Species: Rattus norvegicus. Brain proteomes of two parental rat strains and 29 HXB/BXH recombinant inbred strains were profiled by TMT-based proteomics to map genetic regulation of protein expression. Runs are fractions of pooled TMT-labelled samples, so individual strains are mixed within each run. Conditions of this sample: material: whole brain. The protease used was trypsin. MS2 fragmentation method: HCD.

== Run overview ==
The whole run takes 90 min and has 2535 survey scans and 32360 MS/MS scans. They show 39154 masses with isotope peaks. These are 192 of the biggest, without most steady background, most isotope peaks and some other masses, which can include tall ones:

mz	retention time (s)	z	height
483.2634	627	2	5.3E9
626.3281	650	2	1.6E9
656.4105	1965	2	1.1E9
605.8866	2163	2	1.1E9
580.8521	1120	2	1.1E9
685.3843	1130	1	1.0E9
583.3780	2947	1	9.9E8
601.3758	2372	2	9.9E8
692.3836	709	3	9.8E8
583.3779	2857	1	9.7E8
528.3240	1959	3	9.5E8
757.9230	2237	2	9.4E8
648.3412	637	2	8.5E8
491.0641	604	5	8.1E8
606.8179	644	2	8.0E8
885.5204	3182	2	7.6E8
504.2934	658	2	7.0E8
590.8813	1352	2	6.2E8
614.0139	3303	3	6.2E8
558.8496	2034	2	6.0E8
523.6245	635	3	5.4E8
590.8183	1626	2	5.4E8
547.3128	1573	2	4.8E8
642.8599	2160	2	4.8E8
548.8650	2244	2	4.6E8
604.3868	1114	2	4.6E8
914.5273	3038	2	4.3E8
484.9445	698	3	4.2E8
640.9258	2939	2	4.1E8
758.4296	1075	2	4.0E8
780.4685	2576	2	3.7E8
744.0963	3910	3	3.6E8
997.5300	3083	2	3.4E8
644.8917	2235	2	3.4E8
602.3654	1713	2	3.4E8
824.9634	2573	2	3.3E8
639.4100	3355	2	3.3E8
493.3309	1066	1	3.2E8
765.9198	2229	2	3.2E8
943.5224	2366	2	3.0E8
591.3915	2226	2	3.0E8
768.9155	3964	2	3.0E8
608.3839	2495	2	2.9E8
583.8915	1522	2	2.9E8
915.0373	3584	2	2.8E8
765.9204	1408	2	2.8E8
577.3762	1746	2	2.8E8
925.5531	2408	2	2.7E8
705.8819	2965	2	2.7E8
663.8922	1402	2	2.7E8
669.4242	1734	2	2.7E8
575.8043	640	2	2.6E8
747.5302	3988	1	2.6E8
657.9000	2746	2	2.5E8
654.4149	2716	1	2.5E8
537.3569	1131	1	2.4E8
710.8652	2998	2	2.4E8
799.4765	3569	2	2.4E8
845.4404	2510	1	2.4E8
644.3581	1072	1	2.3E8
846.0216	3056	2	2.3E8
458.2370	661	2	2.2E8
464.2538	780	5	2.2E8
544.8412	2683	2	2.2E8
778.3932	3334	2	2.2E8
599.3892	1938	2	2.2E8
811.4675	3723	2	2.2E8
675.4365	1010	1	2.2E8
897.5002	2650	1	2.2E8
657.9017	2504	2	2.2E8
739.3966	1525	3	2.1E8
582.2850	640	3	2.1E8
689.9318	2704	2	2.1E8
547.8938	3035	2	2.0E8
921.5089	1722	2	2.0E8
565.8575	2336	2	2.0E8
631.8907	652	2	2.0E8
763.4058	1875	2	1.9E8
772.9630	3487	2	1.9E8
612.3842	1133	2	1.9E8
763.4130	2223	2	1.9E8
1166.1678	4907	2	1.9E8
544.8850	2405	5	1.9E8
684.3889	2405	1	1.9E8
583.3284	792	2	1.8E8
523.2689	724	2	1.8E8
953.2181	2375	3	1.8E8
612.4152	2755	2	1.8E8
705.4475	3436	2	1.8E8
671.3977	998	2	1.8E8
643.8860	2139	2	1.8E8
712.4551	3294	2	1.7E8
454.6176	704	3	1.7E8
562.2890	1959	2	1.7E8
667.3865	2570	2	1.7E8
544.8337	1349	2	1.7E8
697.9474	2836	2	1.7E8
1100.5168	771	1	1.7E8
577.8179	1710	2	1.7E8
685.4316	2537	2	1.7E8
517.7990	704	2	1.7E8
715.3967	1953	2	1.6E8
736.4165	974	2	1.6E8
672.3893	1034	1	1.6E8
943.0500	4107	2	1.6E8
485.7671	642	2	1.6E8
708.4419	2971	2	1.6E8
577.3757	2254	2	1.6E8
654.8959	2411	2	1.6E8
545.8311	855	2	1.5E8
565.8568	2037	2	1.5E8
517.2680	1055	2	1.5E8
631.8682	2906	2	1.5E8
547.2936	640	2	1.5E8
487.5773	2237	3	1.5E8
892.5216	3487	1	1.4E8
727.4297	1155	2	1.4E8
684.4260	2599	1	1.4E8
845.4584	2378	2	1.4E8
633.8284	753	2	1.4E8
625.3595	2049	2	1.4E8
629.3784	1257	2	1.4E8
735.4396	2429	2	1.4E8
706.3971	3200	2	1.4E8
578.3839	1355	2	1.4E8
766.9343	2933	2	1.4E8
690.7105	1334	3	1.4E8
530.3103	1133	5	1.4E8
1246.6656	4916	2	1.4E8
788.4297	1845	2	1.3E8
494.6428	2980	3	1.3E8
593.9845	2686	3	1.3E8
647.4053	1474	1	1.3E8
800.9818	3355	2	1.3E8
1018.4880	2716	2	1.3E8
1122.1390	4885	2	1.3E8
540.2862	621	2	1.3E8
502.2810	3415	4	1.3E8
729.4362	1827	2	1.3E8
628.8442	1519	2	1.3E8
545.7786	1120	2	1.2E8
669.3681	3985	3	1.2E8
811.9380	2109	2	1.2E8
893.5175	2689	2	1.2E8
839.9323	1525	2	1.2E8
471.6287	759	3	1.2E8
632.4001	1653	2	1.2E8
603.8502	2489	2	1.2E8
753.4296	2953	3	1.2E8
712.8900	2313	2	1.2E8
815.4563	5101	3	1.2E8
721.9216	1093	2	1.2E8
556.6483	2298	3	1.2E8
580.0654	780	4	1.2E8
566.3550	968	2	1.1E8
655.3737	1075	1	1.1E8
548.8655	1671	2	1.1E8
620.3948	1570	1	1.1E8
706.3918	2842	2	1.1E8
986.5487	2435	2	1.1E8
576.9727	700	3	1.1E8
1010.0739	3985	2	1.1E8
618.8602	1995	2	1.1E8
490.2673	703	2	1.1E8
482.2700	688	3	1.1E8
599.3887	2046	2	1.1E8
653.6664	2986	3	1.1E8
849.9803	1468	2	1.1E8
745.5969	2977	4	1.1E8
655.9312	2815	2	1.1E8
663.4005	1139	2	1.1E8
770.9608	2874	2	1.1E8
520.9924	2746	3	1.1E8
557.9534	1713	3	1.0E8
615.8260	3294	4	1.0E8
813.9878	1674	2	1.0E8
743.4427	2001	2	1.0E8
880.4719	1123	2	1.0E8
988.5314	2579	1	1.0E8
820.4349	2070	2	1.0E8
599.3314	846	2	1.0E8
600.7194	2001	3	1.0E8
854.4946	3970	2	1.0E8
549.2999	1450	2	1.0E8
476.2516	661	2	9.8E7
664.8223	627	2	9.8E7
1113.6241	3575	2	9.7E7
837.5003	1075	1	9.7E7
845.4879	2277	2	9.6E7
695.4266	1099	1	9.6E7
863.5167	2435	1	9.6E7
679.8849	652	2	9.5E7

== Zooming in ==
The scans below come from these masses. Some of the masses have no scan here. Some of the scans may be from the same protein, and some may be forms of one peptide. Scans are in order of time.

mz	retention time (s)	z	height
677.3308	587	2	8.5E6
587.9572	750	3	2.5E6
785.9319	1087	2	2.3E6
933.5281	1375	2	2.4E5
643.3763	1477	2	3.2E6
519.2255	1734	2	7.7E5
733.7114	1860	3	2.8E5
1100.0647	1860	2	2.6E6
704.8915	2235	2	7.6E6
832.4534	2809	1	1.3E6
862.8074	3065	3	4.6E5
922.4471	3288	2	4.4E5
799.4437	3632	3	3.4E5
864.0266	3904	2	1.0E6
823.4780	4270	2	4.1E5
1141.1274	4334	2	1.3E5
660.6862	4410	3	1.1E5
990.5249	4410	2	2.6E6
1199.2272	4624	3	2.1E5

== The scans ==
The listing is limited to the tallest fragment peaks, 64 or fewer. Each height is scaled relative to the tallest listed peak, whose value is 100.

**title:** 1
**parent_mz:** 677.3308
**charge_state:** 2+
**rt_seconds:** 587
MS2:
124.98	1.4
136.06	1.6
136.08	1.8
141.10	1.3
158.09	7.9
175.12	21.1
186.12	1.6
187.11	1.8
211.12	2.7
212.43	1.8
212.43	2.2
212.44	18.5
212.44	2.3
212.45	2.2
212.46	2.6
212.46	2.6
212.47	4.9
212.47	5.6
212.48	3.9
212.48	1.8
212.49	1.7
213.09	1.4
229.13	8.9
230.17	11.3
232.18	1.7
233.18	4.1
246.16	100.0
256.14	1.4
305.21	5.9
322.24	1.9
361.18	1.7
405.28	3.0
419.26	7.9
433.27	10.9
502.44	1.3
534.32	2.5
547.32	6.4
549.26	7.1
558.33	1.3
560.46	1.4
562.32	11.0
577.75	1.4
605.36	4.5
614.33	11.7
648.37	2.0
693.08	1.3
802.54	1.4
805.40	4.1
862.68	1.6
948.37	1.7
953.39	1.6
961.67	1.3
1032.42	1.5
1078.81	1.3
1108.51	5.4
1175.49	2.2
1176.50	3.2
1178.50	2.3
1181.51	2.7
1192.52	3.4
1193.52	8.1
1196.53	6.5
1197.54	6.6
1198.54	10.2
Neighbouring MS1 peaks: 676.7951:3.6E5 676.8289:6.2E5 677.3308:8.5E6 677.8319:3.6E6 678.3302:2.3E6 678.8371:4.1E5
Rank 1: (tmtpro)-NQEESTDAR (0.75); or none of these (0.25)
Labelled peaks: 175.12 is y1 | 246.16 is y2 | 361.18 is y3 | 549.26 is y5 | 419.26 is b1 | 547.32 is b2 | 805.40 is b4 | 1108.51 is b7 | 158.09 is y1-17 | 229.13 is y2-17 | 648.37 is a3 | 305.21 is cleaved tag

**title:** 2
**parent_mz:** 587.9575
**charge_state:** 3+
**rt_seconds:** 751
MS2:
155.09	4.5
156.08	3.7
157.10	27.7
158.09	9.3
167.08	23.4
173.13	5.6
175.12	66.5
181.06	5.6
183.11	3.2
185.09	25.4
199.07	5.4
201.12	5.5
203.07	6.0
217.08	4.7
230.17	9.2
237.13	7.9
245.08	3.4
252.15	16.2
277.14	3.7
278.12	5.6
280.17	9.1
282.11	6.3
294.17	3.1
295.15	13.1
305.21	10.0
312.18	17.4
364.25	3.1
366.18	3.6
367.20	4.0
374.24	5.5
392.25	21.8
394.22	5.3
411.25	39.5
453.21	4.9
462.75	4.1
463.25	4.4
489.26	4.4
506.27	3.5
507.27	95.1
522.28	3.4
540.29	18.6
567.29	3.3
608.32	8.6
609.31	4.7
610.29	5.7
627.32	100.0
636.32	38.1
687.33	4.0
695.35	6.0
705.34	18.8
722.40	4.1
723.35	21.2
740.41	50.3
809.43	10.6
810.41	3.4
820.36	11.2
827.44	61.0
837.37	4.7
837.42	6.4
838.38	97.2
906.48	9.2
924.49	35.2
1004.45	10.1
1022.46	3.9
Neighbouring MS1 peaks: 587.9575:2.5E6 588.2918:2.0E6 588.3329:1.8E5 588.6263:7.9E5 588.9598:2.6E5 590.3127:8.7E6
Rank 1: (tmtpro)-SDESDPSLSEVHR (0.99)
Labelled peaks: 175.12 is y1 | 312.18 is y2 | 411.25 is y3 | 540.29 is y4 | 627.32 is y5 | 740.41 is y6 | 827.44 is y7 | 924.49 is y8 | 462.75 is y8^2+ | 392.25 is b1 | 507.27 is b2 | 636.32 is b3 | 723.35 is b4 | 838.38 is b5 | 1022.46 is b7 | 158.09 is y1-17 | 294.17 is y2-18 | 295.15 is y2-17 | 394.22 is y3-17 | 522.28 is y4-18 | 609.31 is y5-18 | 610.29 is y5-17 | 722.40 is y6-18 | 809.43 is y7-18 | 810.41 is y7-17 | 906.48 is y8-18 | 489.26 is b2-18 | 705.34 is b4-18 | 820.36 is b5-18 | 1004.45 is b7-18 | 364.25 is a1 | 608.32 is a3 | 695.35 is a4 | 157.10 is internal-PS-28 | 167.08 is internal-PS-18 | 173.13 is internal-SL-28 | 183.11 is internal-SL-18 | 185.09 is internal-PS | 199.07 is internal-ES-18 | 201.12 is internal-SL | 203.07 is internal-SD | 217.08 is internal-ES | 237.13 is internal-VH | 245.08 is internal-DE | 366.18 is internal-EVH | 453.21 is internal-SEVH | 305.21 is cleaved tag | 463.25 is y8^2+ isotope

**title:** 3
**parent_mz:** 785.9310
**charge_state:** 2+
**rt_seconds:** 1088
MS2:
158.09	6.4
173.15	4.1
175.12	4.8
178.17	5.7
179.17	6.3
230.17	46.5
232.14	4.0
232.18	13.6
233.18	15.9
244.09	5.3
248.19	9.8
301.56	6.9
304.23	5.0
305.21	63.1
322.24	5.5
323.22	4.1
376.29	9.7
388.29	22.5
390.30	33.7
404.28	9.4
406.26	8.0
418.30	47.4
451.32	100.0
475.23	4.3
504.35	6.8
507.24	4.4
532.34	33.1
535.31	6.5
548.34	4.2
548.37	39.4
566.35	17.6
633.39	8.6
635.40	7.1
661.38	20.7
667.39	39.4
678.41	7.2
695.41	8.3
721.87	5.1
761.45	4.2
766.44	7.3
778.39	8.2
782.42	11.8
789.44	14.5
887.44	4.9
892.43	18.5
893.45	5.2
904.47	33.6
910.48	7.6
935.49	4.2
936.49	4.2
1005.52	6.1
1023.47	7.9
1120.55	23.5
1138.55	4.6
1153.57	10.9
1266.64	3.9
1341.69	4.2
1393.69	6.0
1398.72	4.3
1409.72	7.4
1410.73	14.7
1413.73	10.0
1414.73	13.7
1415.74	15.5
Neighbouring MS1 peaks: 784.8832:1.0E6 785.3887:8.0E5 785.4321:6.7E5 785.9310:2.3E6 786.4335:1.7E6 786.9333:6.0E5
Rank 1: (tmtpro)-LNEQDTDK(tmtpro) (0.99)
Labelled peaks: 451.32 is y1 | 566.35 is y2 | 667.39 is y3 | 782.42 is y4 | 910.48 is y5 | 1153.57 is y7 | 418.30 is b1 | 532.34 is b2 | 661.38 is b3 | 789.44 is b4 | 904.47 is b5 | 1005.52 is b6 | 1120.55 is b7 | 548.34 is y2-18 | 893.45 is y5-17 | 887.44 is b5-17 | 390.30 is a1 | 504.35 is a2 | 633.39 is a3 | 761.45 is a4 | 244.09 is internal-NE | 305.21 is cleaved tag

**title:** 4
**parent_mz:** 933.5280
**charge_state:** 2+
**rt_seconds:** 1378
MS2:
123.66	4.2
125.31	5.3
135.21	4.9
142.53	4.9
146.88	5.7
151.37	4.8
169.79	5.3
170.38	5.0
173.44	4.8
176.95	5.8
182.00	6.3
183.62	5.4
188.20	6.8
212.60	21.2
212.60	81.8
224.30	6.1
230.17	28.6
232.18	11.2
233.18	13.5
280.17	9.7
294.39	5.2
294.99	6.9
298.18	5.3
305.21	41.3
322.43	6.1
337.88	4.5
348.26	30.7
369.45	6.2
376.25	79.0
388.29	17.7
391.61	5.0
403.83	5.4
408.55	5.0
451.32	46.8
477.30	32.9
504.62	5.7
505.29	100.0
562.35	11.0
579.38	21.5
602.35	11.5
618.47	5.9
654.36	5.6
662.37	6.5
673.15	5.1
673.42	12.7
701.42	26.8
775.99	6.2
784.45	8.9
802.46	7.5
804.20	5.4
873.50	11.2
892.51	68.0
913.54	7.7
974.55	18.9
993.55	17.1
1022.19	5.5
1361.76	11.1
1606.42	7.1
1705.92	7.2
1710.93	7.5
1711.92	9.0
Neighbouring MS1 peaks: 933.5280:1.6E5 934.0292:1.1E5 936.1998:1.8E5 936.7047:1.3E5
Rank 1: (tmtpro)-AEPVTATPSEQK(tmtpro) (0.99)
Labelled peaks: 451.32 is y1 | 579.38 is y2 | 892.51 is y5 | 993.55 is y6 | 1361.76 is y10 | 376.25 is b1 | 505.29 is b2 | 602.35 is b3 | 701.42 is b4 | 802.46 is b5 | 873.50 is b6 | 974.55 is b7 | 562.35 is y2-17 | 784.45 is b5-18 | 348.26 is a1 | 477.30 is a2 | 673.42 is a4 | 280.17 is internal-PVT-18 | 298.18 is internal-PVT | 305.21 is cleaved tag

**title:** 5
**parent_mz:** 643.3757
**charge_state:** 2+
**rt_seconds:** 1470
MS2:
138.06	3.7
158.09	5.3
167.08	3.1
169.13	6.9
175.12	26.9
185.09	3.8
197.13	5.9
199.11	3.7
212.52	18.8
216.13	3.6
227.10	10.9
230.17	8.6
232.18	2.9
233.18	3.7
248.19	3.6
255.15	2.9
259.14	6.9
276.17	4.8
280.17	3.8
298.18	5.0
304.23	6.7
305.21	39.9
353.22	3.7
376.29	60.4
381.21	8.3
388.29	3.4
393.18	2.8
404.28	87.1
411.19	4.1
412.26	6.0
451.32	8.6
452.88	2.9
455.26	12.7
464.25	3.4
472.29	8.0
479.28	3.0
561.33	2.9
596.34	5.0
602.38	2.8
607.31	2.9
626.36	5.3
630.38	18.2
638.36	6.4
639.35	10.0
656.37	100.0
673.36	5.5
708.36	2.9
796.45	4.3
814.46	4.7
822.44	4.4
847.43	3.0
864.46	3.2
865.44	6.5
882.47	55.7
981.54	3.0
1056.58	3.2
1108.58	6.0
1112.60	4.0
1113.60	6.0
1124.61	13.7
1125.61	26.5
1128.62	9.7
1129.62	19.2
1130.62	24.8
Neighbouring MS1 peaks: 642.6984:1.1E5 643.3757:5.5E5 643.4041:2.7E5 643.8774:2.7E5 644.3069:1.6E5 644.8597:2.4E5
Rank 1: (tmtpro)-VPEPSPVTR (0.99)
Labelled peaks: 175.12 is y1 | 276.17 is y2 | 472.29 is y4 | 280.17 is y5^2+ | 656.37 is y6 | 882.47 is y8 | 404.28 is b1 | 630.38 is b3 | 814.46 is b5 | 158.09 is y1-17 | 259.14 is y2-17 | 455.26 is y4-17 | 638.36 is y6-18 | 639.35 is y6-17 | 864.46 is y8-18 | 865.44 is y8-17 | 796.45 is b5-18 | 376.29 is a1 | 602.38 is a3 | 167.08 is internal-PS-18 | 169.13 is internal-PV-28 | 185.09 is internal-PS | 197.13 is internal-PV | 199.11 is internal-PE-28 | 227.10 is internal-PE | 298.18 is internal-PVT | 381.21 is internal-PSPV | 411.19 is internal-PEPS | 607.31 is internal-PEPSPV | 305.21 is cleaved tag

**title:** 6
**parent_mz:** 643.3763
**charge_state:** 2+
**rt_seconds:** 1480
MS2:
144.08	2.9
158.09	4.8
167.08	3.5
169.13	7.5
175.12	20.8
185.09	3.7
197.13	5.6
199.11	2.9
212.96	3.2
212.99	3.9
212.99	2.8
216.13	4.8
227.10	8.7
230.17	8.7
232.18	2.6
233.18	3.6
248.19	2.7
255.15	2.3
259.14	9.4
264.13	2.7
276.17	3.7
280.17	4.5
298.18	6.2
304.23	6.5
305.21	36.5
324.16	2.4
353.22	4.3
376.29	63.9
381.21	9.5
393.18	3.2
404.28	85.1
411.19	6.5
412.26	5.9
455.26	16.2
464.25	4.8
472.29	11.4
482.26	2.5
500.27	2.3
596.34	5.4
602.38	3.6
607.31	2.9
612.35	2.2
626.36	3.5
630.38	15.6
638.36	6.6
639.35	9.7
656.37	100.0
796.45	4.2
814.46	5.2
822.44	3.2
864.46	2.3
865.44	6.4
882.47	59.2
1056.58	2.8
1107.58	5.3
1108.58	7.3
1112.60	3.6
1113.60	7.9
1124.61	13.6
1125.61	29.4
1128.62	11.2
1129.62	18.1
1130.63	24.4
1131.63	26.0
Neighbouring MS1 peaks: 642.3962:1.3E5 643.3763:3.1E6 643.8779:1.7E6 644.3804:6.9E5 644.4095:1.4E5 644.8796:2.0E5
The same precursor as scan 5 and at about the same time. The peaks in common include that scan's b3, b5, y1, y2, y4, y5^2+, y6 and y8.
Rank 1: (tmtpro)-VPEPSPVTR (0.99)
Labelled peaks: 175.12 is y1 | 276.17 is y2 | 472.29 is y4 | 280.17 is y5^2+ | 656.37 is y6 | 882.47 is y8 | 404.28 is b1 | 630.38 is b3 | 814.46 is b5 | 158.09 is y1-17 | 259.14 is y2-17 | 455.26 is y4-17 | 638.36 is y6-18 | 639.35 is y6-17 | 864.46 is y8-18 | 865.44 is y8-17 | 796.45 is b5-18 | 376.29 is a1 | 602.38 is a3 | 167.08 is internal-PS-18 | 169.13 is internal-PV-28 | 185.09 is internal-PS | 197.13 is internal-PV | 199.11 is internal-PE-28 | 227.10 is internal-PE | 298.18 is internal-PVT | 324.16 is internal-PEP | 381.21 is internal-PSPV | 411.19 is internal-PEPS | 482.26 is internal-PSPVT | 607.31 is internal-PEPSPV | 305.21 is cleaved tag

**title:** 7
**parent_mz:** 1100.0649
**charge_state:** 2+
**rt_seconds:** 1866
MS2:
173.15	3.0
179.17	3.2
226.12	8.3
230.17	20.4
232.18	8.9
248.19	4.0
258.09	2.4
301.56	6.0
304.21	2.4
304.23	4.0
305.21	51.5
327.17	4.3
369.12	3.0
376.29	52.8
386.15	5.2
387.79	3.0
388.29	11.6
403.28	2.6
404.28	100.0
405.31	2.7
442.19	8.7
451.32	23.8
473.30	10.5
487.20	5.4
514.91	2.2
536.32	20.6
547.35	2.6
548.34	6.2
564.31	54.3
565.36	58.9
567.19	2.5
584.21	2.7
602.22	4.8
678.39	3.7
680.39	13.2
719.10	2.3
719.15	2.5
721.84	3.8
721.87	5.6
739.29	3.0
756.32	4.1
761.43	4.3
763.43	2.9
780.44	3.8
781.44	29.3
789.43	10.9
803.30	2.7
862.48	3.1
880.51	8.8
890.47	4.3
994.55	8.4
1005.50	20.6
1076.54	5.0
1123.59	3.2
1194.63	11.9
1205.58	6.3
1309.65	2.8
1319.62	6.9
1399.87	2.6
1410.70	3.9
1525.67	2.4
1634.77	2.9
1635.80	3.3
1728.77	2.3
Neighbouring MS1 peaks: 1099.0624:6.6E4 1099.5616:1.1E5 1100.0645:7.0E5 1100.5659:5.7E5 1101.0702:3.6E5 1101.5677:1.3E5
Rank 1: (tmtpro)-VC(cam)PQTDAENVTDNK(tmtpro) (0.99)
Labelled peaks: 451.32 is y1 | 565.36 is y2 | 680.39 is y3 | 781.44 is y4 | 880.51 is y5 | 994.55 is y6 | 1123.59 is y7 | 1194.63 is y8 | 1309.65 is y9 | 1410.70 is y10 | 1635.80 is y12 | 404.28 is b1 | 564.31 is b2 | 789.43 is b4 | 890.47 is b5 | 1005.50 is b6 | 1076.54 is b7 | 1205.58 is b8 | 1319.62 is b9 | 1634.77 is b12 | 547.35 is y2-18 | 548.34 is y2-17 | 763.43 is y4-18 | 376.29 is a1 | 536.32 is a2 | 761.43 is a4 | 862.48 is a5 | 226.12 is internal-PQ | 258.09 is internal-C(cam)P | 327.17 is internal-PQT | 386.15 is internal-C(cam)PQ | 442.19 is internal-PQTD | 487.20 is internal-C(cam)PQT | 305.21 is cleaved tag

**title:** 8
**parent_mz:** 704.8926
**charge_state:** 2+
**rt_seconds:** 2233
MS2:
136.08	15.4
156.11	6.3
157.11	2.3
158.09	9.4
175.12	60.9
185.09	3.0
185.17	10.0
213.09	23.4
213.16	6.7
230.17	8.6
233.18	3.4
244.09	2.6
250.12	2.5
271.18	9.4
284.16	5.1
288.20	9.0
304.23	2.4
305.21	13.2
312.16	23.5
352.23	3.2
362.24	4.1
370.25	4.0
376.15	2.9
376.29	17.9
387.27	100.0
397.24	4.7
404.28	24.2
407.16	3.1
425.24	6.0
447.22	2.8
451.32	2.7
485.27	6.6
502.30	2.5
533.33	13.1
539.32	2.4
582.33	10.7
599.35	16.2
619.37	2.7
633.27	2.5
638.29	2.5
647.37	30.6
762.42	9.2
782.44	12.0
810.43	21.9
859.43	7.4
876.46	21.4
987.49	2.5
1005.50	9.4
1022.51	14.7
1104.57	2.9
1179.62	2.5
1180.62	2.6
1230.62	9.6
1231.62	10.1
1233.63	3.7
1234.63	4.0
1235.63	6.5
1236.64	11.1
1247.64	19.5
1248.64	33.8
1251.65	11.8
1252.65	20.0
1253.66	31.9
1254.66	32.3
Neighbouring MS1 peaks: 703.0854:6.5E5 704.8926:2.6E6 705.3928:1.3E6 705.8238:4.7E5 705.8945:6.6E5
Rank 1: (tmtpro)-VENYPDVIR (0.99)
Labelled peaks: 175.12 is y1 | 288.20 is y2 | 387.27 is y3 | 502.30 is y4 | 599.35 is y5 | 762.42 is y6 | 876.46 is y7 | 1005.50 is y8 | 404.28 is b1 | 533.33 is b2 | 647.37 is b3 | 810.43 is b4 | 1022.51 is b6 | 157.11 is y1-18 | 158.09 is y1-17 | 271.18 is y2-17 | 370.25 is y3-17 | 485.27 is y4-17 | 582.33 is y5-17 | 859.43 is y7-17 | 987.49 is y8-18 | 376.29 is a1 | 619.37 is a3 | 782.44 is a4 | 185.09 is internal-PD-28 | 185.17 is internal-VI-28 | 213.09 is internal-PD | 213.16 is internal-VI | 244.09 is internal-EN | 312.16 is internal-PDV | 376.15 is internal-YPD | 407.16 is internal-ENY | 425.24 is internal-PDVI | 136.08 is immonium Y | 305.21 is cleaved tag

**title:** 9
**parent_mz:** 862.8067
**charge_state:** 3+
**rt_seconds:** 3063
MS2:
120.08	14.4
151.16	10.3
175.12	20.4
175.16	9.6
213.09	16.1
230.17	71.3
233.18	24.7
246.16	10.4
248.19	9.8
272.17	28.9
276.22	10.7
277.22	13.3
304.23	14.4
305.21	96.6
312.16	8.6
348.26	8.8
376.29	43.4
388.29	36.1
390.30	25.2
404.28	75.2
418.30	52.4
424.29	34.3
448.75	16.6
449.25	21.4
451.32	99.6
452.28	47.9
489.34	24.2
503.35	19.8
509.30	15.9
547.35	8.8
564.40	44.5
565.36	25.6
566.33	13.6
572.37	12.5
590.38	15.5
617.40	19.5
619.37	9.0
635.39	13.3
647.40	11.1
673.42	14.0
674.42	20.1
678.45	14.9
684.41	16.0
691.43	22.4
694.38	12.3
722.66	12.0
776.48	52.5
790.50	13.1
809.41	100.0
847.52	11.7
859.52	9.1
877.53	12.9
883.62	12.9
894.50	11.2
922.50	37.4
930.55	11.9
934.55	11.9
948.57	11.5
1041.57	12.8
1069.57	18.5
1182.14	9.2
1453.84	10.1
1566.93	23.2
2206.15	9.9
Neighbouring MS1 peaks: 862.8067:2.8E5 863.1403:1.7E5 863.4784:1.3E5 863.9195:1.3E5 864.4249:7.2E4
Rank 1: (tmtpro)-FGGQDIFM(ox)TEEQK(tmtpro)K(tmtpro) (0.99)
Labelled peaks: 451.32 is y1 | 883.62 is y2 | 635.39 is y5^2+ | 452.28 is b1 | 509.30 is b2 | 566.33 is b3 | 694.38 is b4 | 809.41 is b5 | 922.50 is b6 | 1069.57 is b7 | 1453.84 is y7-64 | 424.29 is a1 | 894.50 is a6 | 1041.57 is a7 | 120.08 is immonium F | 305.21 is cleaved tag
Probably mixed in: (tmtpro)-LATTVSAPDLK(tmtpro) (2+), giving 489.34 is b2 | 564.40 is y2 | 590.38 is b3 | 691.43 is b4 | 776.48 is y4 | 790.50 is b5 | 847.52 is y5 | 877.53 is b6 | 934.55 is y6 | 948.57 is b7

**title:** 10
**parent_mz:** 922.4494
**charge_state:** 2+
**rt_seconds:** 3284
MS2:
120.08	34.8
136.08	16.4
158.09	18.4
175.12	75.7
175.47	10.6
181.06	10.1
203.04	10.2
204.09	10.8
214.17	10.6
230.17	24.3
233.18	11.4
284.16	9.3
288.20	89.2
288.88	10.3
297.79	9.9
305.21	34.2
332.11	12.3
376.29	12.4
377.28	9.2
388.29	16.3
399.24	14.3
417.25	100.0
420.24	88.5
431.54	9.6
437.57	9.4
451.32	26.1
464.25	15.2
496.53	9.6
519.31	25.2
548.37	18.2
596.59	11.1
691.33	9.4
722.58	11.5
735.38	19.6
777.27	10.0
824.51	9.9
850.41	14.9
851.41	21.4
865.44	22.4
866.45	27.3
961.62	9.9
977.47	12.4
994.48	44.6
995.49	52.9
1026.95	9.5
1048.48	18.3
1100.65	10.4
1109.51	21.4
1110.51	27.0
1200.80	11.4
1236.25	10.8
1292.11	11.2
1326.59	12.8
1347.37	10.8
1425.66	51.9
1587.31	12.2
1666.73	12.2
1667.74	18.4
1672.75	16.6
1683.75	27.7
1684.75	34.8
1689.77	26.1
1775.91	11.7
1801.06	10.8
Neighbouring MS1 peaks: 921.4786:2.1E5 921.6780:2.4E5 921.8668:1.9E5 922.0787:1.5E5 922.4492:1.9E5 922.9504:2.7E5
Rank 1: (tmtpro)-DVTDDESFVDELR (0.99)
Labelled peaks: 175.12 is y1 | 288.20 is y2 | 417.25 is y3 | 865.44 is y7 | 994.48 is y8 | 1109.51 is y9 | 420.24 is b1 | 519.31 is b2 | 735.38 is b4 | 850.41 is b5 | 158.09 is y1-17 | 399.24 is y3-18 | 1048.48 is b7-18 | 332.11 is internal-TDD | 120.08 is immonium F | 305.21 is cleaved tag | 995.49 is y8 isotope | 1110.51 is y9 isotope

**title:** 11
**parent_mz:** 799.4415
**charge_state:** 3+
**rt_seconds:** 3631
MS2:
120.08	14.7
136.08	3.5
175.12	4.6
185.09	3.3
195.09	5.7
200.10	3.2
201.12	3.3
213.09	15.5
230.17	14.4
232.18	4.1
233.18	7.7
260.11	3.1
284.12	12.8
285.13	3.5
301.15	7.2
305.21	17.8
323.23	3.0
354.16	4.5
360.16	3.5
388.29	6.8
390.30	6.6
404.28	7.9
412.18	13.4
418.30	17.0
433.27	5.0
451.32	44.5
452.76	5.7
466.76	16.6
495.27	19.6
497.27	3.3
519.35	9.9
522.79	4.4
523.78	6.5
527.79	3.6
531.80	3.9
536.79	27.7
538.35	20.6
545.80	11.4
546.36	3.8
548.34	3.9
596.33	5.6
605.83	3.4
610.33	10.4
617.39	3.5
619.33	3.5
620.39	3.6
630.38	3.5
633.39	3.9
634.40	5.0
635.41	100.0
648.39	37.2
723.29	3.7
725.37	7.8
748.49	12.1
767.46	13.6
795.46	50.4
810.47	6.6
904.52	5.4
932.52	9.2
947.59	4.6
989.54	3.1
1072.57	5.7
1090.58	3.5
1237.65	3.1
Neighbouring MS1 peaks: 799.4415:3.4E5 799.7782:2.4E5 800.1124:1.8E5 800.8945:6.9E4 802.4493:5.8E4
Rank 1: (tmtpro)-LTEFHGTFPDAQLPSK(tmtpro) (0.99)
Labelled peaks: 451.32 is y1 | 538.35 is y2 | 635.41 is y3 | 748.49 is y4 | 947.59 is y6 | 418.30 is b1 | 519.35 is b2 | 648.39 is b3 | 795.46 is b4 | 932.52 is b5 | 466.76 is b5^2+ | 989.54 is b6 | 495.27 is b6^2+ | 1090.58 is b7 | 545.80 is b7^2+ | 1237.65 is b8 | 619.33 is b8^2+ | 725.37 is b10^2+ | 617.39 is y3-18 | 630.38 is b3-18 | 1072.57 is b7-18 | 536.79 is b7-18^2+ | 610.33 is b8-18^2+ | 390.30 is a1 | 620.39 is a3 | 767.46 is a4 | 904.52 is a5 | 185.09 is internal-PS | 195.09 is internal-HG | 200.10 is internal-AQ | 213.09 is internal-PD | 284.12 is internal-PDA | 285.13 is internal-FH | 360.16 is internal-FPD | 412.18 is internal-PDAQ | 120.08 is immonium F | 305.21 is cleaved tag

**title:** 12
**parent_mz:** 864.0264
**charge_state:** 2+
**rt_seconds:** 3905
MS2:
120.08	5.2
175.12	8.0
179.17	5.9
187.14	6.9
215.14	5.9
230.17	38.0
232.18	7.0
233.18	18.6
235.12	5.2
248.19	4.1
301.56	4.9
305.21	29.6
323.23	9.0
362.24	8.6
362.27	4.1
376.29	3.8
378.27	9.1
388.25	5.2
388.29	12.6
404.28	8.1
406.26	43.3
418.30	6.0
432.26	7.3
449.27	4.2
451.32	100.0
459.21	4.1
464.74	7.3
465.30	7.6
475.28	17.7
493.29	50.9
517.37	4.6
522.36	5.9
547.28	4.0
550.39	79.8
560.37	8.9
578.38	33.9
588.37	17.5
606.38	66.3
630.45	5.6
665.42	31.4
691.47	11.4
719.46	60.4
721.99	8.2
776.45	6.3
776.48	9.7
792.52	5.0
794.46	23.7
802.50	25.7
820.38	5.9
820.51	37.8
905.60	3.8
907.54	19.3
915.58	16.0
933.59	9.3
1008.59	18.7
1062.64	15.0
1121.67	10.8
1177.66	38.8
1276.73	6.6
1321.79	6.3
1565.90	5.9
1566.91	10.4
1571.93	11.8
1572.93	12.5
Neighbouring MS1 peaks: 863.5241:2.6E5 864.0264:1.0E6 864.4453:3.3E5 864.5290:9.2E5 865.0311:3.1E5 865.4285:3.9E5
Rank 1: (tmtpro)-TSLLTLEDVK(tmtpro) (0.99)
Labelled peaks: 451.32 is y1 | 550.39 is y2 | 665.42 is y3 | 794.46 is y4 | 907.54 is y5 | 1008.59 is y6 | 1121.67 is y7 | 1321.79 is y9 | 406.26 is b1 | 493.29 is b2 | 606.38 is b3 | 719.46 is b4 | 820.51 is b5 | 933.59 is b6 | 1062.64 is b7 | 1177.66 is b8 | 1276.73 is b9 | 776.45 is y4-18 | 475.28 is b2-18 | 588.37 is b3-18 | 802.50 is b5-18 | 915.58 is b6-18 | 378.27 is a1 | 465.30 is a2 | 578.38 is a3 | 691.47 is a4 | 792.52 is a5 | 905.60 is a6 | 187.14 is internal-LT-28 | 215.14 is internal-LT | 459.21 is internal-TLED | 305.21 is cleaved tag

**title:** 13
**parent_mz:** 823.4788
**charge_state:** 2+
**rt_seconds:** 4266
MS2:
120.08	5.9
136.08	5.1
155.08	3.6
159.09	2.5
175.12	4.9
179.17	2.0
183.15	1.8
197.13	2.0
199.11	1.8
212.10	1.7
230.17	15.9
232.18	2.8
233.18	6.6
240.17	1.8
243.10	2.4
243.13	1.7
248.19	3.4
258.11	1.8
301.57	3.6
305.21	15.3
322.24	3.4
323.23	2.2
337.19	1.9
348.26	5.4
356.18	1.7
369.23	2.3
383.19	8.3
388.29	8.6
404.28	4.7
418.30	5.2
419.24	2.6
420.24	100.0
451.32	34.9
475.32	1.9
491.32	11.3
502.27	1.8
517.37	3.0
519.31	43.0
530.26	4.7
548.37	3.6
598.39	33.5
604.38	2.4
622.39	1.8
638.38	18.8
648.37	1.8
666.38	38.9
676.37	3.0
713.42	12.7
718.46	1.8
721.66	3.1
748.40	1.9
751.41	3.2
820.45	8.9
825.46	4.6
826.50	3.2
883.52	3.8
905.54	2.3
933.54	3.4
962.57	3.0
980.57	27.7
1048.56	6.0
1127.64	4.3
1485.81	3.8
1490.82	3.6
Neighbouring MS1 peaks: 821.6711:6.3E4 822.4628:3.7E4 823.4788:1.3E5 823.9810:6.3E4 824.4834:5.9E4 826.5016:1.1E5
Rank 1: (tmtpro)-DVFPGIDFK(tmtpro) (0.99)
Labelled peaks: 451.32 is y1 | 598.39 is y2 | 713.42 is y3 | 826.50 is y4 | 883.52 is y5 | 980.57 is y6 | 1127.64 is y7 | 420.24 is b1 | 519.31 is b2 | 666.38 is b3 | 820.45 is b5 | 933.54 is b6 | 1048.56 is b7 | 962.57 is y6-18 | 648.37 is b3-18 | 491.32 is a2 | 638.38 is a3 | 905.54 is a6 | 155.08 is internal-PG | 383.19 is internal-PGID | 530.26 is internal-PGIDF | 120.08 is immonium F | 305.21 is cleaved tag

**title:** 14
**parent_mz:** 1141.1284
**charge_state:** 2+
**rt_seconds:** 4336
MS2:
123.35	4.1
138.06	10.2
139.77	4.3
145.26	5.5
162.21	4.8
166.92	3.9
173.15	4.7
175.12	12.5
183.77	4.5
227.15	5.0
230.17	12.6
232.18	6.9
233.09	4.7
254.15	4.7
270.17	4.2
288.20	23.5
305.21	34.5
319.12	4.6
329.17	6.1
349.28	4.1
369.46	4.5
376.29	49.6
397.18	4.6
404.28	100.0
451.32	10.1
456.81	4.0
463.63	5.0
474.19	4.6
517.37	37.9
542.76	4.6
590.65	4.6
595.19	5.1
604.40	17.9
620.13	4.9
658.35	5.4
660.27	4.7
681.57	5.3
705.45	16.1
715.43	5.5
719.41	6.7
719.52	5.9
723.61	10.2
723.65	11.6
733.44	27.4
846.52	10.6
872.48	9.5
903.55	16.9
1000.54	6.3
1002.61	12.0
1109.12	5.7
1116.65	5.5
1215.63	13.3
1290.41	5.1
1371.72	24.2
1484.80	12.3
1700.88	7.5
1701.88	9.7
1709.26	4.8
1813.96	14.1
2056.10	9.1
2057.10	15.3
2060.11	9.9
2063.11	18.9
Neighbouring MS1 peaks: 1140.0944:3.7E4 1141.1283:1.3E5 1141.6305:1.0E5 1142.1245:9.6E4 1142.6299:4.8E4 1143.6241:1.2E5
Rank 1: (tmtpro)-VLSELGVNTQTLSAM(ox)EIR (0.99)
Labelled peaks: 175.12 is y1 | 288.20 is y2 | 404.28 is b1 | 517.37 is b2 | 604.40 is b3 | 733.44 is b4 | 846.52 is b5 | 903.55 is b6 | 1002.61 is b7 | 1116.65 is b8 | 658.35 is y6-64 | 872.48 is y8-64 | 1000.54 is y9-64 | 1215.63 is y11-64 | 1371.72 is y13-64 | 1484.80 is y14-64 | 1700.88 is y16-64 | 1813.96 is y17-64 | 715.43 is b4-18 | 376.29 is a1 | 705.45 is a4 | 1109.12 is precursor-64^2+ | 305.21 is cleaved tag | 1701.88 is y16-64 isotope

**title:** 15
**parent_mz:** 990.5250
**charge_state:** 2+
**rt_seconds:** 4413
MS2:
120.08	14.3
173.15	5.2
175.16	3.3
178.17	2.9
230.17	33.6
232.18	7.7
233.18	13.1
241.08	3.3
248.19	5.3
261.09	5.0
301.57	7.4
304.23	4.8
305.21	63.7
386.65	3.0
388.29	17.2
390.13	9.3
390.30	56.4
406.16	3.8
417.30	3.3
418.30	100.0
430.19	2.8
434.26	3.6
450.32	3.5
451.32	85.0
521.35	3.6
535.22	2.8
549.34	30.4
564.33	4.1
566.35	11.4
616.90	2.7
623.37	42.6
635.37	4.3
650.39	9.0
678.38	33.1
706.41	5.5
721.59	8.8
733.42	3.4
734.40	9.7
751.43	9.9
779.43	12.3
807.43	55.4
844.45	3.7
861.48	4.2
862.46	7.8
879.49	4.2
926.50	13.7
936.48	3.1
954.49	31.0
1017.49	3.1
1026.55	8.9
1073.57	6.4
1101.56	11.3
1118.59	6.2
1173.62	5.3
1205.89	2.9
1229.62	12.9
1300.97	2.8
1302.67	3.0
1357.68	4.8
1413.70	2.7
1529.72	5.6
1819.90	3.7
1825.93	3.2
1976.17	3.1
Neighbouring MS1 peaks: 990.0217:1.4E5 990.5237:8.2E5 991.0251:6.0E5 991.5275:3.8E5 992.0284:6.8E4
Rank 1: (tmtpro)-IMEEFFQQGDK(tmtpro) (0.99)
Labelled peaks: 451.32 is y1 | 566.35 is y2 | 623.37 is y3 | 751.43 is y4 | 879.49 is y5 | 1026.55 is y6 | 1173.62 is y7 | 1302.67 is y8 | 418.30 is b1 | 549.34 is b2 | 678.38 is b3 | 807.43 is b4 | 954.49 is b5 | 1101.56 is b6 | 1229.62 is b7 | 1357.68 is b8 | 1529.72 is b10 | 733.42 is y4-18 | 734.40 is y4-17 | 861.48 is y5-18 | 862.46 is y5-17 | 1413.70 is y9-18 | 936.48 is b5-18 | 390.30 is a1 | 521.35 is a2 | 650.39 is a3 | 779.43 is a4 | 926.50 is a5 | 1073.57 is a6 | 261.09 is internal-ME | 390.13 is internal-MEE | 406.16 is internal-EEF | 120.08 is immonium F | 305.21 is cleaved tag

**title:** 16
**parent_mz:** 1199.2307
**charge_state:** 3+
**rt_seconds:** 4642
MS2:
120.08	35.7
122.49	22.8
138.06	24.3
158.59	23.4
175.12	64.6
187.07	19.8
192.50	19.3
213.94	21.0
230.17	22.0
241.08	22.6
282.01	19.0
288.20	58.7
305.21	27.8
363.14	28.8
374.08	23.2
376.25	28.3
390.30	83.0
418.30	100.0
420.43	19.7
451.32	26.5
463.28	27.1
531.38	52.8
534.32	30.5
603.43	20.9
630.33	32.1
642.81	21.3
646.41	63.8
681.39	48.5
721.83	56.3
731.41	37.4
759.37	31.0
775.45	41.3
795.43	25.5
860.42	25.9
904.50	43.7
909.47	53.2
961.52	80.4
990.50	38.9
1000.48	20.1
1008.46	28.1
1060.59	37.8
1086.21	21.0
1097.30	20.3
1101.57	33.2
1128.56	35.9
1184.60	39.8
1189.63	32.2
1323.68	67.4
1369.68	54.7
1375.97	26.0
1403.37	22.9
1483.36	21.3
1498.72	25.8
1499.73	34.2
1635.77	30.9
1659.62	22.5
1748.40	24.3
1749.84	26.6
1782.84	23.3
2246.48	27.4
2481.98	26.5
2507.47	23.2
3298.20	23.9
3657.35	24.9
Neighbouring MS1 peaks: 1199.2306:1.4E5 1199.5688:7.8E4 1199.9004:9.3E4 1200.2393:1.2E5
Rank 1: (tmtpro)-IIDEEGVESINDMFHENAM(ox)LQTENNNLR (0.60); or (tmtpro)-IIDEEGVESINDM(ox)FHENAMLQTENNNLR (0.25)
Labelled peaks (top candidate): 175.12 is y1 | 288.20 is y2 | 630.33 is y5 | 759.37 is y6 | 860.42 is y7 | 1101.57 is y9 | 418.30 is b1 | 531.38 is b2 | 646.41 is b3 | 775.45 is b4 | 904.50 is b5 | 961.52 is b6 | 1060.59 is b7 | 1189.63 is b8 | 1749.84 is b13 | 1184.60 is y10-64 | 1369.68 is y12-64 | 1498.72 is y13-64 | 1635.77 is y14-64 | 390.30 is a1 | 120.08 is immonium F | 305.21 is cleaved tag | 1499.73 is y13-64 isotope

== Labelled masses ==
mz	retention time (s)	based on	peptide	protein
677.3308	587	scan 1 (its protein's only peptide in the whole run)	(tmtpro)-NQEESTDAR (uncertain)	Flii, if the peptide is right (rests on one peptide)
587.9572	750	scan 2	(tmtpro)-SDESDPSLSEVHR	Kif21a
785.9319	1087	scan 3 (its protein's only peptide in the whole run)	(tmtpro)-LNEQDTDK(tmtpro)	Plekha6 (rests on one peptide)
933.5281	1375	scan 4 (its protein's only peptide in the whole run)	(tmtpro)-AEPVTATPSEQK(tmtpro)	Nat9 (rests on one peptide)
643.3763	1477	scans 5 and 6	(tmtpro)-VPEPSPVTR	Kif21a
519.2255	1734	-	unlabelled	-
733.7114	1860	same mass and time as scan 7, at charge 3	(tmtpro)-VC(cam)PQTDAENVTDNK(tmtpro)	Kif21a
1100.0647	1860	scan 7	(tmtpro)-VC(cam)PQTDAENVTDNK(tmtpro)	Kif21a
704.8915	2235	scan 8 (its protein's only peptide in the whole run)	(tmtpro)-VENYPDVIR	Xpo7 (rests on one peptide)
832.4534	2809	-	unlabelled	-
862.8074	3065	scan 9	(tmtpro)-FGGQDIFM(ox)TEEQK(tmtpro)K(tmtpro)	Scn2a (or a close relative)
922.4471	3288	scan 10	(tmtpro)-DVTDDESFVDELR	Snx14
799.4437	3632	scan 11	(tmtpro)-LTEFHGTFPDAQLPSK(tmtpro)	Snx14
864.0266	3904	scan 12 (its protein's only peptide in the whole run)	(tmtpro)-TSLLTLEDVK(tmtpro)	Dhx29 (rests on one peptide)
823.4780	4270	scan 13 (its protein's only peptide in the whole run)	(tmtpro)-DVFPGIDFK(tmtpro)	Dync2h1 (rests on one peptide)
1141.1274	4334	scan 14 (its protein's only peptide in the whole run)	(tmtpro)-VLSELGVNTQTLSAM(ox)EIR	Iars2 (rests on one peptide)
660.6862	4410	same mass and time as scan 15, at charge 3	(tmtpro)-IMEEFFQQGDK(tmtpro)	Pde4b
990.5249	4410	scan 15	(tmtpro)-IMEEFFQQGDK(tmtpro)	Pde4b
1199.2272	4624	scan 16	(tmtpro)-IIDEEGVESINDMFHENAM(ox)LQTENNNLR (site uncertain)	Kif21a

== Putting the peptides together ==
- Scans 2, 5, 6, 7 and 16: 4 peptides of Kinesin-like protein KIF21A (Kif21a, D3ZCG2). These scans cover residues 239-252, 409-436, 1237-1245 and 1306-1318 of its 1672 residues.
- Scans 10 and 11: 2 peptides of Sorting nexin 14 (Snx14, A0A8I6AT69). These scans cover residues 182-194 and 654-669 of its 1011 residues.